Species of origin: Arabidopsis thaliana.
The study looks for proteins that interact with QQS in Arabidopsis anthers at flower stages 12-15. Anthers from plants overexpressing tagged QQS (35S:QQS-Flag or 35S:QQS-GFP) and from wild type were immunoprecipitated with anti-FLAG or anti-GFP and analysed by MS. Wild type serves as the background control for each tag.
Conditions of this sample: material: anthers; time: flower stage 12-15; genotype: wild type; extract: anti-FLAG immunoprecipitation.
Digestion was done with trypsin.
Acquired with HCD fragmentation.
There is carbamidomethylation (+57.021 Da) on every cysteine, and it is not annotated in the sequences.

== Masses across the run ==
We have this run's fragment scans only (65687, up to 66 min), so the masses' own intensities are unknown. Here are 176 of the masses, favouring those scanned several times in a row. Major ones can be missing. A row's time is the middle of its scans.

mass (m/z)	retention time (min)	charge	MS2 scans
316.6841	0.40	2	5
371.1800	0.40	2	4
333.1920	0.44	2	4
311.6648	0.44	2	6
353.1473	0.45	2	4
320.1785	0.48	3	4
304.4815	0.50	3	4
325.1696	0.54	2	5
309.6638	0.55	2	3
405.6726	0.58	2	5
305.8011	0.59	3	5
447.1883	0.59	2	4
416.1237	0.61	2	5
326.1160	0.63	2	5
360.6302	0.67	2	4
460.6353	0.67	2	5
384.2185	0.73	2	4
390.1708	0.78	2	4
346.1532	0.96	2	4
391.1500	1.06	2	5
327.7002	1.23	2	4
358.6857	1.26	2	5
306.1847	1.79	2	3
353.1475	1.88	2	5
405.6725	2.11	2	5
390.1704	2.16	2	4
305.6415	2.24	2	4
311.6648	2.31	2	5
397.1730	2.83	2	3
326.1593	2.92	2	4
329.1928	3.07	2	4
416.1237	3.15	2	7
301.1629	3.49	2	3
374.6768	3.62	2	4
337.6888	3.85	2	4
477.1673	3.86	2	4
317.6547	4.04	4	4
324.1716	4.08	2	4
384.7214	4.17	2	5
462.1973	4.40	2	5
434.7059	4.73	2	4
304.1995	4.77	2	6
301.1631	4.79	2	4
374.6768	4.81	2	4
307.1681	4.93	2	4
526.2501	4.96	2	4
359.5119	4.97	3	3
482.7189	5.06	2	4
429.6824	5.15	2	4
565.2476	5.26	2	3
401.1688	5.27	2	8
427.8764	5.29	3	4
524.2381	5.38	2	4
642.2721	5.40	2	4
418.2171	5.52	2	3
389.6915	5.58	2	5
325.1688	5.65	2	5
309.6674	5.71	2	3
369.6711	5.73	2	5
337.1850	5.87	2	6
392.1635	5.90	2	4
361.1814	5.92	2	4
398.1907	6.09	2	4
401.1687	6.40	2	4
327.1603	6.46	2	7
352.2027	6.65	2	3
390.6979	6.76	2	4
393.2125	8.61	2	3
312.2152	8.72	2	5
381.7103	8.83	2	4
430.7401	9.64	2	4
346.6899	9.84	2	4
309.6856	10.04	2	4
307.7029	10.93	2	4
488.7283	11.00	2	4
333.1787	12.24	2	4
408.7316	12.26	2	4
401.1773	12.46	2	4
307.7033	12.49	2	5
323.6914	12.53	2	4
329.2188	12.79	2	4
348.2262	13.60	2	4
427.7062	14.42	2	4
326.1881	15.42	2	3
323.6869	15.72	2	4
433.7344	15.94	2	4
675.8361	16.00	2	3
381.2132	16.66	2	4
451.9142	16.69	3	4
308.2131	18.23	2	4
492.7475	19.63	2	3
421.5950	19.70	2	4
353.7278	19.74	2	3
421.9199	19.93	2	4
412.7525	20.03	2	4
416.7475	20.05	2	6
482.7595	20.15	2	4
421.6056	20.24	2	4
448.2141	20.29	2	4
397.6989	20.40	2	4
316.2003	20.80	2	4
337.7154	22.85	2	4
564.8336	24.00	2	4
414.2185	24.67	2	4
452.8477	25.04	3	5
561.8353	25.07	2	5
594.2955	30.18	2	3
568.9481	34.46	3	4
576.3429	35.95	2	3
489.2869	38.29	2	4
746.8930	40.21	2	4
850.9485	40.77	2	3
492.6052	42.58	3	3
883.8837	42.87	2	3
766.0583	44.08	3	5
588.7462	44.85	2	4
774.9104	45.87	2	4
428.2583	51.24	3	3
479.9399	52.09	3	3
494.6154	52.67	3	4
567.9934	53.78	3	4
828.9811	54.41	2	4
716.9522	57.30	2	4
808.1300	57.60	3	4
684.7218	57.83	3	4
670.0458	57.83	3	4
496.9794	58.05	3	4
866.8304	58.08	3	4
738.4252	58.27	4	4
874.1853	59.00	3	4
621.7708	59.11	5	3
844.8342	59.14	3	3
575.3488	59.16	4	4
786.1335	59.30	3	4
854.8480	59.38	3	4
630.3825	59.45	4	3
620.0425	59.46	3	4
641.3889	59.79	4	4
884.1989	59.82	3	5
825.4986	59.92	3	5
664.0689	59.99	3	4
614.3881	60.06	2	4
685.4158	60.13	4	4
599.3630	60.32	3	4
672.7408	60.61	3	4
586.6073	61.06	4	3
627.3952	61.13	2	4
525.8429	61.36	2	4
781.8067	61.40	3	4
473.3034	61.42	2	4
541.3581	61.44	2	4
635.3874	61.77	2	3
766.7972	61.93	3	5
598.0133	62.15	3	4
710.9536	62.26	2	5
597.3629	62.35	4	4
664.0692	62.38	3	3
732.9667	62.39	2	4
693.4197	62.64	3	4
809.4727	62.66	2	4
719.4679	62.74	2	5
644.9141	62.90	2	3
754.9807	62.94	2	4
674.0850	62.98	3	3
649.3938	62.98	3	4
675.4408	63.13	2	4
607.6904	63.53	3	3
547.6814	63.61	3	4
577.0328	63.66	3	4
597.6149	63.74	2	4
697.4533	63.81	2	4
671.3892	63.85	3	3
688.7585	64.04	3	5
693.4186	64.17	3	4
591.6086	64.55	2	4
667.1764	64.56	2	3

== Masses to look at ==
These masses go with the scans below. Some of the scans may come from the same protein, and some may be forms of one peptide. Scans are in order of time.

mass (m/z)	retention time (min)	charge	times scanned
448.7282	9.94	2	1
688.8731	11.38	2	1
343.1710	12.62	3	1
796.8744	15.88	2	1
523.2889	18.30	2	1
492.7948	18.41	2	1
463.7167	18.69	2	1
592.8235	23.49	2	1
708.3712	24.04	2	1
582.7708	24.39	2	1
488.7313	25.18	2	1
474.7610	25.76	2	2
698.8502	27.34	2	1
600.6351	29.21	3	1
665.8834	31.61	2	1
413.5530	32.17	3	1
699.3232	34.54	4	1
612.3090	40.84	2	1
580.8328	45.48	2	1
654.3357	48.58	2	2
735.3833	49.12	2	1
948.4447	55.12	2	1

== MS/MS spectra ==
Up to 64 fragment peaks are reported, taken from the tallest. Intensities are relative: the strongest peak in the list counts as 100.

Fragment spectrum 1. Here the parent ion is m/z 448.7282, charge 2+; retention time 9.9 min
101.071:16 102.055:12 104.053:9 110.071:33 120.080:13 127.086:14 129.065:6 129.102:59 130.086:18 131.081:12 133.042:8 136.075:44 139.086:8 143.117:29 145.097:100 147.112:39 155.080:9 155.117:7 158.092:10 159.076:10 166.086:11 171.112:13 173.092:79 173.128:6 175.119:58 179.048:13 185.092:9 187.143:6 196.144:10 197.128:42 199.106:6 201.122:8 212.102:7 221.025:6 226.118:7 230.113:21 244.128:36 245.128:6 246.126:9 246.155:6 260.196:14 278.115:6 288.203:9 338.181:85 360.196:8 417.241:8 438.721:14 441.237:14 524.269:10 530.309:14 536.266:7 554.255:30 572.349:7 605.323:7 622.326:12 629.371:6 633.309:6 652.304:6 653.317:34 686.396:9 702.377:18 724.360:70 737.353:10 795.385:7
Ions assigned: y1 at 175.119; y2 at 338.181; y4 at 554.255; y5 at 653.317; y6 at 724.360; b2 at 173.092; b3 at 244.128; y1-NH3 at 158.092; b2-H2O at 155.080; b3-H2O at 226.118; a2 at 145.097; int AV-CO at 143.117; int AV at 171.112; int VT-CO at 173.128; int VT at 201.122; immonium Y at 136.075
Top candidate: TAAVTDYR
Probability correct: 60%
Lower-ranked matches: TAAVSEYR, probability 40%
Protein: 26S proteasome regulatory subunit S10B homolog B (RPT4B, Q9MAK9), if the peptide is right

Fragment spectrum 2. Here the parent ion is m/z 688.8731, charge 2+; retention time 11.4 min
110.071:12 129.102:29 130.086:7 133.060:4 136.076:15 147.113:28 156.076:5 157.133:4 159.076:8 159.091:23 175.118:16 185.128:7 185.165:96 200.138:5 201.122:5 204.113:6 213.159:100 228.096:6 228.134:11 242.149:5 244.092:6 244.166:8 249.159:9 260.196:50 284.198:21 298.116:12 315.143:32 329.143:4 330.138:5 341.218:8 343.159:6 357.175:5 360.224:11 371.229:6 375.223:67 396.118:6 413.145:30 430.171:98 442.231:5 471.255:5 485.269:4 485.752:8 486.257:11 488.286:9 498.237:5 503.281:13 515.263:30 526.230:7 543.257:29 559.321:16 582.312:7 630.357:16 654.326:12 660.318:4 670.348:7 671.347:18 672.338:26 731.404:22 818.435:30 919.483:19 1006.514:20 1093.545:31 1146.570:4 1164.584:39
Ions assigned: y1 at 147.113; y3 at 360.224; y4 at 488.286; y5 at 559.321; y6 at 630.357; y7 at 731.404; y9 at 919.483; y10 at 1006.514; y11 at 1093.545; y12 at 1164.584; b2 at 213.159; b3 at 284.198; b4 at 371.229; y1-H2O at 129.102; y1-NH3 at 130.086; y4-NH3 at 471.255; y12-H2O at 1146.570; a2 at 185.165; int LA-CO at 157.133; int AS at 159.076; int LA at 185.128
Top candidate: VLASSTSTAAQNVK
Probability correct: 99%
Protein: Nonsense-mediated mRNA decay factor SMG7 (SMG7, A9QM73)

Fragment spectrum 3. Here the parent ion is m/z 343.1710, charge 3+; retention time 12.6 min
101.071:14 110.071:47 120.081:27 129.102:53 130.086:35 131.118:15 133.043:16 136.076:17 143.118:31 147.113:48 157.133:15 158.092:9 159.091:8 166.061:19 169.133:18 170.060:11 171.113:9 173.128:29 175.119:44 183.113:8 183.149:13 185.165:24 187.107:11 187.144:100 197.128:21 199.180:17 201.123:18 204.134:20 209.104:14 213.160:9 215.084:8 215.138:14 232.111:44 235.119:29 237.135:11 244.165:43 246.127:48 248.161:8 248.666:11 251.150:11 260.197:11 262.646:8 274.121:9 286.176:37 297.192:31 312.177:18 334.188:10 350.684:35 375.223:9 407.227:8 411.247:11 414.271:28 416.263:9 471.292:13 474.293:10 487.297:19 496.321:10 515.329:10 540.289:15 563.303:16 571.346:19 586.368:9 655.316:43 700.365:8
Ions assigned: y1 at 175.119; y2 at 312.177; y3 at 411.247; y4 at 540.289; y5 at 655.316; b2 at 274.121; y1-NH3 at 158.092; a2 at 246.127; immonium H at 110.071; immonium C(cam) at 133.043
Top candidate: LCVDEVHR
Probability correct: 99%
Protein: Dynamin-2B (DRP2B, Q9LQ55) (or a close relative)

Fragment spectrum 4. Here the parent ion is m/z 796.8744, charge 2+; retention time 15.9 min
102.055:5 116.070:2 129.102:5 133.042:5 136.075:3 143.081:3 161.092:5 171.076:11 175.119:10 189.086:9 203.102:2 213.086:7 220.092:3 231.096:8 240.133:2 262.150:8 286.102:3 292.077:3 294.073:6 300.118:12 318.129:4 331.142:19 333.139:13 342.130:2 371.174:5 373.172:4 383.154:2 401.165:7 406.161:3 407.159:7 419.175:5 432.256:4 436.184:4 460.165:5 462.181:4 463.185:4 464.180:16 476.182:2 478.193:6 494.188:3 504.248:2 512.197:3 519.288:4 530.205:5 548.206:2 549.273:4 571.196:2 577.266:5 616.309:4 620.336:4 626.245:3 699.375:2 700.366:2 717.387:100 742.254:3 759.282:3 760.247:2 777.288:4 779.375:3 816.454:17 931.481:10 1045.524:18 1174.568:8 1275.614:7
Ions assigned: none
Top candidate: unidentified

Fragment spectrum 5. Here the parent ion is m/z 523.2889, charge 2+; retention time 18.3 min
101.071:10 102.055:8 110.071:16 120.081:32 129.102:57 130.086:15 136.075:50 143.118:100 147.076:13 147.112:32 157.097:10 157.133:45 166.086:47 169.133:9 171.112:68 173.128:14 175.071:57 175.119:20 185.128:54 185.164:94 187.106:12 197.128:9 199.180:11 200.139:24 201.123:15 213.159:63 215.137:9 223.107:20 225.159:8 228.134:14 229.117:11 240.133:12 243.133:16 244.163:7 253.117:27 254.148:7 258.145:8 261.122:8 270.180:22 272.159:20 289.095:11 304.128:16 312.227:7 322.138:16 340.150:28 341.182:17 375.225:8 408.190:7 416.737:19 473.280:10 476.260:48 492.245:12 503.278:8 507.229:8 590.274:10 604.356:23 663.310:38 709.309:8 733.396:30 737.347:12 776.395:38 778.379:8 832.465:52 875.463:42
Ions assigned: y1 at 147.112; y3 at 375.225; y4 at 503.278; y5 at 663.310; y6 at 776.395; y7 at 875.463; b2 at 171.112; b3 at 270.180; y1-H2O at 129.102; y1-NH3 at 130.086; y2-H2O at 258.145; a2 at 143.118; int VVL at 312.227; immonium Q at 101.071; immonium E at 102.055
Top candidate: AVVLCQVEK
Probability correct: 99%
Protein: Dynamin-2B (DRP2B, Q9LQ55) (or a close relative)

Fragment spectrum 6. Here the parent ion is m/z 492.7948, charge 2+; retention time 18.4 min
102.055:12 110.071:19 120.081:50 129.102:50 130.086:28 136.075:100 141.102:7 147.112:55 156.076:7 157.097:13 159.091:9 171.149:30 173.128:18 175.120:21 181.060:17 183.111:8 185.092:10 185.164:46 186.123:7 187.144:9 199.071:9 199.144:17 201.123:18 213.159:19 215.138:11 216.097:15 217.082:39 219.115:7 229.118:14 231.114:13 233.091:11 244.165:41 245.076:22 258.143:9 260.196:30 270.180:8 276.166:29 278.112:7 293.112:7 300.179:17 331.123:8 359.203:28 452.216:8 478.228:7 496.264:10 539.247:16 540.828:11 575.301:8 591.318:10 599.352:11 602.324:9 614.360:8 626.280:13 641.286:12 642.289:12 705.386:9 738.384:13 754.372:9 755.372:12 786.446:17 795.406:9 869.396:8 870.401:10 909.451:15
Ions assigned: y1 at 147.112; y7 at 602.324; y9 at 786.446; b2 at 199.144; b3 at 270.180; y1-H2O at 129.102; y1-NH3 at 130.086; y2-H2O at 186.123; y3-NH3 at 258.143; a2 at 171.149
Top candidate: VVALGNVGAGK
Probability correct: 60%
Protein: Dynamin-2B (DRP2B, Q9LQ55) (or a close relative), if the peptide is right

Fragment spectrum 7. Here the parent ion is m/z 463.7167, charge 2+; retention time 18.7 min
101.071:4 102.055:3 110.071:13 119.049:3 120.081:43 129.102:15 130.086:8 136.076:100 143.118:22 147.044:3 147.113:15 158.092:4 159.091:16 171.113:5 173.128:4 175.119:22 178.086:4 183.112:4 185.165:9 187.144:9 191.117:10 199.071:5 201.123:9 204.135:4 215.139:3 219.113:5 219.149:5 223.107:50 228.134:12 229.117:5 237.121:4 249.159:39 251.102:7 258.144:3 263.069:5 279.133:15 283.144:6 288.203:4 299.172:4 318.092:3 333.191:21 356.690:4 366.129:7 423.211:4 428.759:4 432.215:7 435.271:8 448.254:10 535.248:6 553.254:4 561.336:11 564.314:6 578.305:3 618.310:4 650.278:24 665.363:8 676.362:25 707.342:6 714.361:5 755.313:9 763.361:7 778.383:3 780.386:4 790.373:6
Ions assigned: y1 at 147.113; y2 at 333.191; y4 at 535.248; y5 at 650.278; y6 at 763.361; y1-H2O at 129.102; y1-NH3 at 130.086; a2 at 249.159; int DSD at 318.092; immonium Y at 136.076; immonium W at 159.091
Top candidate: YIDSDWK
Probability correct: 85%
Protein: Zinc finger BED domain-containing protein DAYSLEEPER (HAT, Q9M2N5)

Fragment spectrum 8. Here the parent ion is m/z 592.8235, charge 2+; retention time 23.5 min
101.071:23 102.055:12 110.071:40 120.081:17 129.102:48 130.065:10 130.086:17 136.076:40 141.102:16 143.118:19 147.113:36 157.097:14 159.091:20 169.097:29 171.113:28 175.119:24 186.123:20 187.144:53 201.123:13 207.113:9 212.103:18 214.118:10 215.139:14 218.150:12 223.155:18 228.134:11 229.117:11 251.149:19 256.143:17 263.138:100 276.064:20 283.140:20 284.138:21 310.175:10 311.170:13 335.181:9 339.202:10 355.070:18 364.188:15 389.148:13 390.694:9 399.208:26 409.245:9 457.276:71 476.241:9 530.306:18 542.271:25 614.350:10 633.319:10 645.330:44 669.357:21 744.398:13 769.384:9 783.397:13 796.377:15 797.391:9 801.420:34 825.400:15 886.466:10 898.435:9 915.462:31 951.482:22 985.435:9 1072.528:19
Ions assigned: y1 at 175.119; y5 at 530.306; y6 at 645.330; y7 at 744.398; y8 at 801.420; y9 at 915.462; b2 at 157.097; b8 at 769.384; y7-NH3 2+ at 364.188; y9-NH3 at 898.435; a2 at 129.102
Top candidate: VGLNGVDNGALR
Probability correct: 99%
Protein: Acyl-coenzyme A oxidase 2, peroxisomal (ACX2, O65201)
Further peaks fit a co-eluting peptide: KFEHPWPANPDPNVK (3+), giving y1 at 147.113; y4 at 457.276; b4 at 542.271; y6 at 669.357; y7 at 783.397; b6 at 825.400; y9 at 951.482

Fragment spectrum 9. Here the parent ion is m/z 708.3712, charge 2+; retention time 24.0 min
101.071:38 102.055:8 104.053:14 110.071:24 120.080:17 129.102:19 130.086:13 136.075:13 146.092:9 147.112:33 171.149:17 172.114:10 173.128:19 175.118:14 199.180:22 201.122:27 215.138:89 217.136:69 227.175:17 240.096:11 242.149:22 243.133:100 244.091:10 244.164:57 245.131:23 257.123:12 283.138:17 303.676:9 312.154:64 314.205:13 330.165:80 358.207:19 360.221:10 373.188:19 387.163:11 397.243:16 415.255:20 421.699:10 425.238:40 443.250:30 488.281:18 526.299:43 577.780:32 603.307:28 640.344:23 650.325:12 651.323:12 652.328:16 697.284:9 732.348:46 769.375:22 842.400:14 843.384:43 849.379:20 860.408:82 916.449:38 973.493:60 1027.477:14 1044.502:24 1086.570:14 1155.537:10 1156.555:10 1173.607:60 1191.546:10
Ions assigned: y1 at 147.112; y3 at 360.221; y4 at 488.281; y5 at 603.307; y6 at 732.348; y7 at 860.408; y8 at 973.493; y9 at 1086.570; y10 at 1173.607; b2 at 243.133; b3 at 330.165; b4 at 443.250; y1-H2O at 129.102; y1-NH3 at 130.086; y7-H2O at 842.400; y7-NH3 at 843.384; y7-H2O 2+ at 421.699; b3-H2O at 312.154; b4-H2O at 425.238; a2 at 215.138; a4 at 415.255; int SL-CO at 173.128; int LI-CO at 199.180; int SL at 201.122; int LI at 227.175; int IQ at 242.149; int DQ at 244.091; int SLI at 314.205; immonium Q at 101.071; immonium E at 102.055
Top candidate: IESLIQEDQNVK
Probability correct: 99%
Protein: Dynamin-2B (DRP2B, Q9LQ55) (or a close relative)

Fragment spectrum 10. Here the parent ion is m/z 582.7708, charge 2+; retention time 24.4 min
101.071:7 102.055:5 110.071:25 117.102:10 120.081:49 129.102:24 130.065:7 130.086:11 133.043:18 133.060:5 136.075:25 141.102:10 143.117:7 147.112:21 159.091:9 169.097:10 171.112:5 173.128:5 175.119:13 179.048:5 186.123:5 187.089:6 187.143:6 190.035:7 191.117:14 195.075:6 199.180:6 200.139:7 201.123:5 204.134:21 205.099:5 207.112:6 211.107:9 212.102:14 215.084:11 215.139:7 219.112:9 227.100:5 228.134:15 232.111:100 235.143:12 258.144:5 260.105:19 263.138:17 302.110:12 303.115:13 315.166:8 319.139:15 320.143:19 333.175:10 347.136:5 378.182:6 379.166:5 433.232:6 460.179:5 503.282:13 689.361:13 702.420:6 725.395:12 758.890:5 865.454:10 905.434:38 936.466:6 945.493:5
Ions assigned: y1 at 147.112; y2 at 204.134; y3 at 333.175; y5 at 503.282; y6 at 689.361; y8 at 905.434; b2 at 260.105; b3 at 347.136; y1-H2O at 129.102; y1-NH3 at 130.086; y2-H2O at 186.123; y3-H2O at 315.166; a1 at 133.043; a2 at 232.111; a3 at 319.139; int SEWG at 460.179; immonium E at 102.055; immonium W at 159.091
Top candidate: CVSEWGLEGK
Probability correct: 99%
Protein: Zinc finger BED domain-containing protein DAYSLEEPER (HAT, Q9M2N5)

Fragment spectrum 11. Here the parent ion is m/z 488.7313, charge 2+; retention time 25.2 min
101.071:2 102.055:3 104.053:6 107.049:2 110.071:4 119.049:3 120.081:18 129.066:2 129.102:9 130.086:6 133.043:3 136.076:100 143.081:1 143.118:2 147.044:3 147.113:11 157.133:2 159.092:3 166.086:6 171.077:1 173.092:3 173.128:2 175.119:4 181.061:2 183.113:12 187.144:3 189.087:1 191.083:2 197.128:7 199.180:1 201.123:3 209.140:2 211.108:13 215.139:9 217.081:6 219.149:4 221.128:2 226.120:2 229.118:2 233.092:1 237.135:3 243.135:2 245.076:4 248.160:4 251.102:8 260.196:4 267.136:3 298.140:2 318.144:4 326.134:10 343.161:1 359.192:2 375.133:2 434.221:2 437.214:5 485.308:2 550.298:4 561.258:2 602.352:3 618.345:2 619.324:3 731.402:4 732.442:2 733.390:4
Ions assigned: y1 at 166.086; y2 at 267.136; b2 at 237.135; b4 at 437.214; b5 at 550.298; a2 at 209.140; immonium E at 102.055; immonium H at 110.071; immonium F at 120.081; immonium C(cam) at 133.043
Top candidate: HVEALCTF
Probability correct: 70%
Protein: Zinc finger BED domain-containing protein DAYSLEEPER (HAT, Q9M2N5), if the peptide is right

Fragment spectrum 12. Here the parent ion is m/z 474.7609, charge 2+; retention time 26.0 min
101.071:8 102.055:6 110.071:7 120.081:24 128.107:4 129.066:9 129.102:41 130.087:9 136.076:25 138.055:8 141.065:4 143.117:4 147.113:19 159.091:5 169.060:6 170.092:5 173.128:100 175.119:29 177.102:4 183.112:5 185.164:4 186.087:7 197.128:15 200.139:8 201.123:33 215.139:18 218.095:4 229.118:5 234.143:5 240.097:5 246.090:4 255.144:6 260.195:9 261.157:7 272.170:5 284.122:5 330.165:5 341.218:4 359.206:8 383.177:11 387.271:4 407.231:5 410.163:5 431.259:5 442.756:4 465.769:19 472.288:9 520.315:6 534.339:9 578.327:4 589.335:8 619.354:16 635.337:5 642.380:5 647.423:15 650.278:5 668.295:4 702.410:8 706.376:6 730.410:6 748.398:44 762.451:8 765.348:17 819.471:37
Ions assigned: y1 at 175.119; y2 at 272.170; y3 at 359.206; y4 at 472.288; y5 at 619.354; y6 at 748.398; b2 at 201.123; b3 at 330.165; y2-NH3 at 255.144; b2-H2O at 183.112; a2 at 173.128; immonium E at 102.055; immonium F at 120.081
Top candidate: TVEFLSPR
Probability correct: 99%
Protein: Subtilisin-like protease SBT1.6 (SBT1.6, O49607)
Further peaks fit a co-eluting peptide: KGDLFLVR (2+), giving y3 at 387.271; y4 at 534.339; y5 at 647.423; y6 at 762.451; y7 at 819.471

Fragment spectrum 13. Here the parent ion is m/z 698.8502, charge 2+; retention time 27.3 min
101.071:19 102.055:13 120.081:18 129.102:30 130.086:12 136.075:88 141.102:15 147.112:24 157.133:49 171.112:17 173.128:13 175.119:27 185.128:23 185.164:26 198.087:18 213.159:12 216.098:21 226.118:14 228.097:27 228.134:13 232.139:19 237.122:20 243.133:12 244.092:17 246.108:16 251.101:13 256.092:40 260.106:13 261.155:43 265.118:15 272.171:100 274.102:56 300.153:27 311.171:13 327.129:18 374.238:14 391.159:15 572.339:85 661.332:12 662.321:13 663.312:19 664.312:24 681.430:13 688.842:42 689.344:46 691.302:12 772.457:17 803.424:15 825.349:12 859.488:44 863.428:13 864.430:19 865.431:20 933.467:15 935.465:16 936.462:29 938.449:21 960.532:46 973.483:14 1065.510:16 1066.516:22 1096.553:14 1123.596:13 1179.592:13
Ions assigned: y1 at 147.112; y2 at 261.155; y3 at 374.238; y5 at 572.339; y7 at 772.457; y8 at 859.488; y9 at 960.532; y10 at 1123.596; b3 at 274.102; y1-H2O at 129.102; y1-NH3 at 130.086; b3-H2O at 256.092; a3 at 246.108; immonium Y at 136.075
Top candidate: DGTYTSSLPTINK
Probability correct: 99%
Protein: Acyl-coenzyme A oxidase 2, peroxisomal (ACX2, O65201)

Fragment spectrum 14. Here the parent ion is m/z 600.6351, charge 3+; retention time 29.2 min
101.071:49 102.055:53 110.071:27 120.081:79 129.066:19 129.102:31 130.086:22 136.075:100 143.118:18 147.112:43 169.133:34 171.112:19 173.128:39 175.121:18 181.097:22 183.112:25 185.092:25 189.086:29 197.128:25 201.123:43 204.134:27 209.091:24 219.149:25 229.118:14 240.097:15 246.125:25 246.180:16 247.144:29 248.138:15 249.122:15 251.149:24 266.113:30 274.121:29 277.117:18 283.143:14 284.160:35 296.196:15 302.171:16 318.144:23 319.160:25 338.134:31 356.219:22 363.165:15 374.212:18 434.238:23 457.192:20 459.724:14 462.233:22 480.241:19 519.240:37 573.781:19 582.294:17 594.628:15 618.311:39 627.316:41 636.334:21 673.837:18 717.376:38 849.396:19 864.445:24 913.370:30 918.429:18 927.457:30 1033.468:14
Ions assigned: y1 at 147.112; y5 at 627.316; y7 2+ at 459.724; y8 at 1033.468; y9 2+ at 573.781; y11 2+ at 673.837; y1-H2O at 129.102; y1-NH3 at 130.086; b2-NH3 at 209.091; b3-NH3 at 338.134; b6-H2O at 636.334; b8-H2O at 864.445; a1 at 101.071; parent-H2O 3+ at 594.628; immonium E at 102.055; immonium H at 110.071; immonium Y at 136.075
Top candidate: QPEVSILDYQSQQHK
Probability correct: 90%
Protein: Acyl-coenzyme A oxidase 2, peroxisomal (ACX2, O65201)
Further peaks fit a co-eluting peptide: TTVITQGADPVVVAEDGK (3+), giving y2 at 204.134; b3 at 302.171; y3 at 319.160; y5 at 519.240; y6 at 618.311; y7 at 717.376

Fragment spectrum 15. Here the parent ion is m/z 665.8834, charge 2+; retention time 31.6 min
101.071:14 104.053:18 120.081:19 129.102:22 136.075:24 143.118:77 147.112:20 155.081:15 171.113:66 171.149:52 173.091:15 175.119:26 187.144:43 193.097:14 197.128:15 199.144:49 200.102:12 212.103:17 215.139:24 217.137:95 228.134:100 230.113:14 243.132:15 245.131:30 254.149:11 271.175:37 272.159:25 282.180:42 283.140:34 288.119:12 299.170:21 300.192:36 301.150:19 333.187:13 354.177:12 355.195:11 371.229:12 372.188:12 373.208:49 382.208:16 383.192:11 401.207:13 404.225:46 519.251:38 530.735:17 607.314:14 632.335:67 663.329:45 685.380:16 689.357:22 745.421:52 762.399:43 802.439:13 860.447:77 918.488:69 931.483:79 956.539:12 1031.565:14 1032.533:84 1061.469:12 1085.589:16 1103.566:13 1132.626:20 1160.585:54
Ions assigned: y1 at 147.112; y7 at 663.329; y8 at 762.399; y10 at 918.488; y11 at 1031.565; y12 at 1132.626; b2 at 199.144; b3 at 300.192; y1-H2O at 129.102; b3-H2O at 282.180; a2 at 171.149
Top candidate: VVTIGVVGGSDLSK
Probability correct: 90%
Protein: Phosphomannomutase (PMM, O80840)
Further peaks fit a co-eluting peptide: VAGATADILDAASR (2+), giving b2 at 171.113; y1 at 175.119; b3 at 228.134; b4 at 299.170; y3 at 333.187; y4 at 404.225; y5 at 519.251; y6 at 632.335; y7 at 745.421; y8 at 860.447; y9 at 931.483; y10 at 1032.533; y11 at 1103.566; y12 at 1160.585

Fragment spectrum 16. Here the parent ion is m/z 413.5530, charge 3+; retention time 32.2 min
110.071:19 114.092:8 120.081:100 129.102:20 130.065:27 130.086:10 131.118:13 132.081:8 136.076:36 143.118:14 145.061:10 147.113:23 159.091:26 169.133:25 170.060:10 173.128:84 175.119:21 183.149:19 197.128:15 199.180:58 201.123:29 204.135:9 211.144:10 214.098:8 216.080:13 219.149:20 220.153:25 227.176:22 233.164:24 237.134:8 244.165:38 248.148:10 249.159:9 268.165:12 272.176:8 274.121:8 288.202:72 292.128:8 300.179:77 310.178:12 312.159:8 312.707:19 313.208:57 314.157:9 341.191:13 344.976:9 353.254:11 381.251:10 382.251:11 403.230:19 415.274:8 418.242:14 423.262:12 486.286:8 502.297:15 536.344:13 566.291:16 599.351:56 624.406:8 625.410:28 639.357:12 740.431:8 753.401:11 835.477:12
Ions assigned: y1 at 147.113; y2 at 204.135; y3 at 341.191; y8 at 753.401; y1-H2O at 129.102; y1-NH3 at 130.086; immonium H at 110.071; immonium W at 159.091
Top candidate: WWIGNAAVHGK
Probability correct: 60%
Protein: Acyl-coenzyme A oxidase 2, peroxisomal (ACX2, O65201), if the peptide is right

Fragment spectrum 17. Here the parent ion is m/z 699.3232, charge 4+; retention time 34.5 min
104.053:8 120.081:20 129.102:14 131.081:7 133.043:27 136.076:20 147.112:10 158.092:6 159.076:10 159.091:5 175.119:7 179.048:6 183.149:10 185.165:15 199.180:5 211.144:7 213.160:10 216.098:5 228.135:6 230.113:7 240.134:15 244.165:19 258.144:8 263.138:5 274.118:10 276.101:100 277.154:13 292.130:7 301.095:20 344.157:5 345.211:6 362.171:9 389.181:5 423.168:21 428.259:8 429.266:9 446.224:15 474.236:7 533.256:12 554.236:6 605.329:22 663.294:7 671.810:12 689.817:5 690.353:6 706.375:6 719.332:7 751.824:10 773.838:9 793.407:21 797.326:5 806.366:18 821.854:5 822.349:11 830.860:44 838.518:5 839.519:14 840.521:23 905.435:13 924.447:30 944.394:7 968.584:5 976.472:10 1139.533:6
Ions assigned: y1 at 147.112; y2 at 244.165; y3 at 345.211; y5 at 605.329; y6 at 706.375; y7 at 793.407; y8 at 924.447; b2 at 159.076; b14 2+ at 773.838; b15 2+ at 830.860; b15 3+ at 554.236; y1-H2O at 129.102; b3-H2O at 301.095; b15-H2O 2+ at 821.854; b15-NH3 2+ at 822.349; a2 at 131.081; int TPY-H2O at 344.157; int TPY at 362.171; immonium M at 104.053; immonium C(cam) at 133.043; immonium Y at 136.076
Top candidate: GTCPALIHTHDNDNNPLMSTPYTPK
Probability correct: 90%
Protein: Zinc finger BED domain-containing protein DAYSLEEPER (HAT, Q9M2N5)

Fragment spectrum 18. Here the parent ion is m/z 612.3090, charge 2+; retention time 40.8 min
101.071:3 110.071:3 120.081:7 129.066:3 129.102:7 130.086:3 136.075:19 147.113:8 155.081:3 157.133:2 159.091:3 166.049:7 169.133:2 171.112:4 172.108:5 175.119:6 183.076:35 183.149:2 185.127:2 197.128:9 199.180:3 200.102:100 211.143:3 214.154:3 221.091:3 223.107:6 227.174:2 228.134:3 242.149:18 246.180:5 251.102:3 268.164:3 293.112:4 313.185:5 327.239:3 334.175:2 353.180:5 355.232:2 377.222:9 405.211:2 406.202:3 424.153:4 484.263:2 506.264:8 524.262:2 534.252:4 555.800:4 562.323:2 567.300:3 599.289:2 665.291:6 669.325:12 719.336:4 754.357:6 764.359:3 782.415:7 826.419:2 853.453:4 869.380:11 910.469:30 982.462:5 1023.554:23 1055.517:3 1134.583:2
Ions assigned: y1 at 175.119; y4 at 524.262; y6 at 754.357; y7 at 869.380; y8 at 982.462; b2 at 129.066; b3 at 242.149; b4 at 355.232; a2 at 101.071; a3 at 214.154; a4 at 327.239; immonium F at 120.081
Top candidate: GALLDTEFAMR
Probability correct: 90%
Protein: Peptidyl-prolyl cis-trans isomerase CYP40 (CYP40, Q9C566)
Further peaks fit a co-eluting peptide: AQIGAIYEMVK (2+), giving y1 at 147.113; b2 at 200.102; y2 at 246.180; b3 at 313.185; y3 at 377.222; y4 at 506.264; y5 at 669.325; y6 at 782.415; y8 at 910.469; y9 at 1023.554

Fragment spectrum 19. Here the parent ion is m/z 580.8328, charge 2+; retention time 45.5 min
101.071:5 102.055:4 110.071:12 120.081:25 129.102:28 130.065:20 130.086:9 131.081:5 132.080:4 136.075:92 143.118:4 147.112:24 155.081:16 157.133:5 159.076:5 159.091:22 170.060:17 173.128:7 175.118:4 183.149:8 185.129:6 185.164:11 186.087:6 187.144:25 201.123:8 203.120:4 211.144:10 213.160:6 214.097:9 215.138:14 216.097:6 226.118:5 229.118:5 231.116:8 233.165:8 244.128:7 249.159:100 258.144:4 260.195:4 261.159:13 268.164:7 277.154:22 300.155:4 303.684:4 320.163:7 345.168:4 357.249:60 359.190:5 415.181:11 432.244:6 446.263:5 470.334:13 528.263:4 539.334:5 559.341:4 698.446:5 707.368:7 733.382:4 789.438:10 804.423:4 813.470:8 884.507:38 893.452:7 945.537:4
Ions assigned: y1 at 147.112; y2 at 260.195; y3 at 357.249; y4 at 470.334; y6 at 698.446; y7 at 813.470; y8 at 884.507; b2 at 277.154; y1-H2O at 129.102; y1-NH3 at 130.086; a2 at 249.159; int IA-CO at 157.133; int IP-CO at 183.149; int IA at 185.129; int DL-CO at 201.123; int IP at 211.144; int DL at 229.118; int IAD at 300.155; int ADLD at 415.181; immonium Y at 136.075
Top candidate: YIADLDIPIK
Probability correct: 99%
Protein: Phosphomannomutase (PMM, O80840)

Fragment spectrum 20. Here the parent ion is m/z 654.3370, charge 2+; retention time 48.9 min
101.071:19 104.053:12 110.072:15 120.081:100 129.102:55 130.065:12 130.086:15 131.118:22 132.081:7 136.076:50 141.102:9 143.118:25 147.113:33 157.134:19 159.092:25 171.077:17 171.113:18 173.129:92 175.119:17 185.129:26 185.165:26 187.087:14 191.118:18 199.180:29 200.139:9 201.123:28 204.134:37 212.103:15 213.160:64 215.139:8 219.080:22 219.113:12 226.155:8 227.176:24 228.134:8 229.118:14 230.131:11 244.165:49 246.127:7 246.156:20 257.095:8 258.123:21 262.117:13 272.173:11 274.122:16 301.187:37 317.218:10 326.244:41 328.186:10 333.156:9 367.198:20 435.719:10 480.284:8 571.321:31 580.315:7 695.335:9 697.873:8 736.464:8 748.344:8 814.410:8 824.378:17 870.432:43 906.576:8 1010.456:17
Ions assigned: y1 at 175.119; y5 at 695.335; y6 at 824.378; y7 at 1010.456; b2 at 185.129; a2 at 157.134; immonium Y at 136.076; immonium W at 159.092
Top candidate: LALWEDYELR
Probability correct: 90%
Protein: Nonsense-mediated mRNA decay factor SMG7 (SMG7, A9QM73)

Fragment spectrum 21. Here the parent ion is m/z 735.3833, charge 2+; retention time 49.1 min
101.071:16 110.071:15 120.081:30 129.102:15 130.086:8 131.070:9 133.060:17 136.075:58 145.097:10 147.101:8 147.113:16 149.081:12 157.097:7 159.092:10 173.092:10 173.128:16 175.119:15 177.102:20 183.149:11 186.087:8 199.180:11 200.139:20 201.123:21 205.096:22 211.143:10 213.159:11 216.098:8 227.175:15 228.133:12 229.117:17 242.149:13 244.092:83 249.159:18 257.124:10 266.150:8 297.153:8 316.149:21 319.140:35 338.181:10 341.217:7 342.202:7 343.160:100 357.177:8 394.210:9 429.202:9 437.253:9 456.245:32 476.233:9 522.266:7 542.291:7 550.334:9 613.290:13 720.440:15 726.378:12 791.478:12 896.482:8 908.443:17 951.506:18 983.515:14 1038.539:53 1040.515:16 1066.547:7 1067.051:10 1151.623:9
Ions assigned: y1 at 175.119; y2 at 338.181; y3 at 437.253; y4 at 550.334; y6 at 720.440; y7 at 791.478; y8 at 951.506; y9 at 1038.539; y10 at 1151.623; b2 at 205.096; b3 at 319.140; a2 at 177.102; parent-H2O 2+ at 726.378; int AGI at 242.149; immonium F at 120.081; immonium Y at 136.075
Top candidate: GFNISCAGIIVYR
Probability correct: 99%
Protein: ADP,ATP carrier protein 2, mitochondrial (AAC2, P40941)
Further peaks fit a co-eluting peptide: TAANAIYVPPAQQGTIDLQSGILHAEEK (4+), giving y1 at 147.113; b2 at 173.092; y4 at 476.233; b6 at 542.291; y5 at 613.290; y8 at 896.482; y9 at 983.515

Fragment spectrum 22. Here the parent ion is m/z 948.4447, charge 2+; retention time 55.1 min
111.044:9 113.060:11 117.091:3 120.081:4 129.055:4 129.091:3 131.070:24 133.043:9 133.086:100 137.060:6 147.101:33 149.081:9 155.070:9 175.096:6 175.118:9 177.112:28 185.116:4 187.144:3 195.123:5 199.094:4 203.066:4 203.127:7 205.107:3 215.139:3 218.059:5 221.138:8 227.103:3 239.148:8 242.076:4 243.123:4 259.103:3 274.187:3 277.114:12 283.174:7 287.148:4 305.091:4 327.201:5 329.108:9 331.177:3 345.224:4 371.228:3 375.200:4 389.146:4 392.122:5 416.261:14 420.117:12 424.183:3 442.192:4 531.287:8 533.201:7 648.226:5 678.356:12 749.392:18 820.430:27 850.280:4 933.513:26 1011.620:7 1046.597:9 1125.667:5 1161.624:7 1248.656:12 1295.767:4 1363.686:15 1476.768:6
Ions assigned: y1 at 175.118; y2 at 274.187; y3 at 345.224; y4 at 416.261; y5 at 531.287; y6 at 678.356; y7 at 749.392; y8 at 820.430; y9 at 933.513; y10 at 1046.597; y11 at 1161.624; y12 at 1248.656; y13 at 1363.686; y14 at 1476.768; b2 at 203.066; b4 at 420.117; b5 at 533.201; b6 at 648.226; b8 at 850.280; b3-H2O at 242.076; a4 at 392.122; int SGC at 305.091; int CLD at 389.146; immonium F at 120.081; immonium C(cam) at 133.043
Top candidate: DSGCLDSDILAAFDAAVR
Probability correct: 99%
Protein: Subtilisin-like protease SBT1.6 (SBT1.6, O49607)

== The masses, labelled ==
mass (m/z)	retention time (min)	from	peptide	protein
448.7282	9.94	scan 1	TAAVTDYR (uncertain)	RPT4B, if the peptide is right
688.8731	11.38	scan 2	VLASSTSTAAQNVK	SMG7
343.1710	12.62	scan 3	LCVDEVHR	DRP2B (or a close relative)
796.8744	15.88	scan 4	not assigned	-
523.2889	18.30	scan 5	AVVLCQVEK	DRP2B (or a close relative)
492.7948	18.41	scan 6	VVALGNVGAGK (uncertain)	DRP2B (or a close relative), if the peptide is right
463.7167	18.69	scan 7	YIDSDWK	HAT
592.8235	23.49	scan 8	VGLNGVDNGALR	ACX2
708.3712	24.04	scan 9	IESLIQEDQNVK	DRP2B (or a close relative)
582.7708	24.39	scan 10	CVSEWGLEGK	HAT
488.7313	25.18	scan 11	HVEALCTF (uncertain)	HAT, if the peptide is right
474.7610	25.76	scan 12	TVEFLSPR	SBT1.6
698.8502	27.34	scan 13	DGTYTSSLPTINK	ACX2
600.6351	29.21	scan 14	QPEVSILDYQSQQHK	ACX2
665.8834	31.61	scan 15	VVTIGVVGGSDLSK	PMM
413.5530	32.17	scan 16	WWIGNAAVHGK (uncertain)	ACX2, if the peptide is right
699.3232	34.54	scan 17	GTCPALIHTHDNDNNPLMSTPYTPK	HAT
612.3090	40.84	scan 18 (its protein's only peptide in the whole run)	GALLDTEFAMR	CYP40 (rests on one peptide)
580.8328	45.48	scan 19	YIADLDIPIK	PMM
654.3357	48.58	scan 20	LALWEDYELR	SMG7
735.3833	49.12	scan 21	GFNISCAGIIVYR	AAC2
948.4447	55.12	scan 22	DSGCLDSDILAAFDAAVR	SBT1.6

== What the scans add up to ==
- Scans 2 and 20: 2 peptides of Nonsense-mediated mRNA decay factor SMG7 (SMG7, A9QM73). These scans cover residues 89-102 and 515-524 of its 1059 residues.
- Scans 3, 5 and 9: 3 peptides of Dynamin-2B (DRP2B, Q9LQ55). These scans cover residues 427-434, 762-770 and 791-802 of its 920 residues. Each could also come from a close relative. Scan 6 may belong here too.
- Scans 7, 10 and 17: 3 peptides of Zinc finger BED domain-containing protein DAYSLEEPER (HAT, Q9M2N5). These scans cover residues 116-140, 255-261 and 288-297 of its 696 residues. Scan 11 may belong here too.
- Scans 8, 13 and 14: 3 peptides of Acyl-coenzyme A oxidase 2, peroxisomal (ACX2, O65201). These scans cover residues 283-294, 315-327 and 373-387 of its 692 residues. Scan 16 may belong here too.
- Scans 12 and 22: 2 peptides of Subtilisin-like protease SBT1.6 (SBT1.6, O49607). These scans cover residues 193-200 and 249-266 of its 764 residues.
- Scans 15 and 19: 2 peptides of Phosphomannomutase (PMM, O80840). These scans cover residues 39-52 and 107-116 of its 246 residues.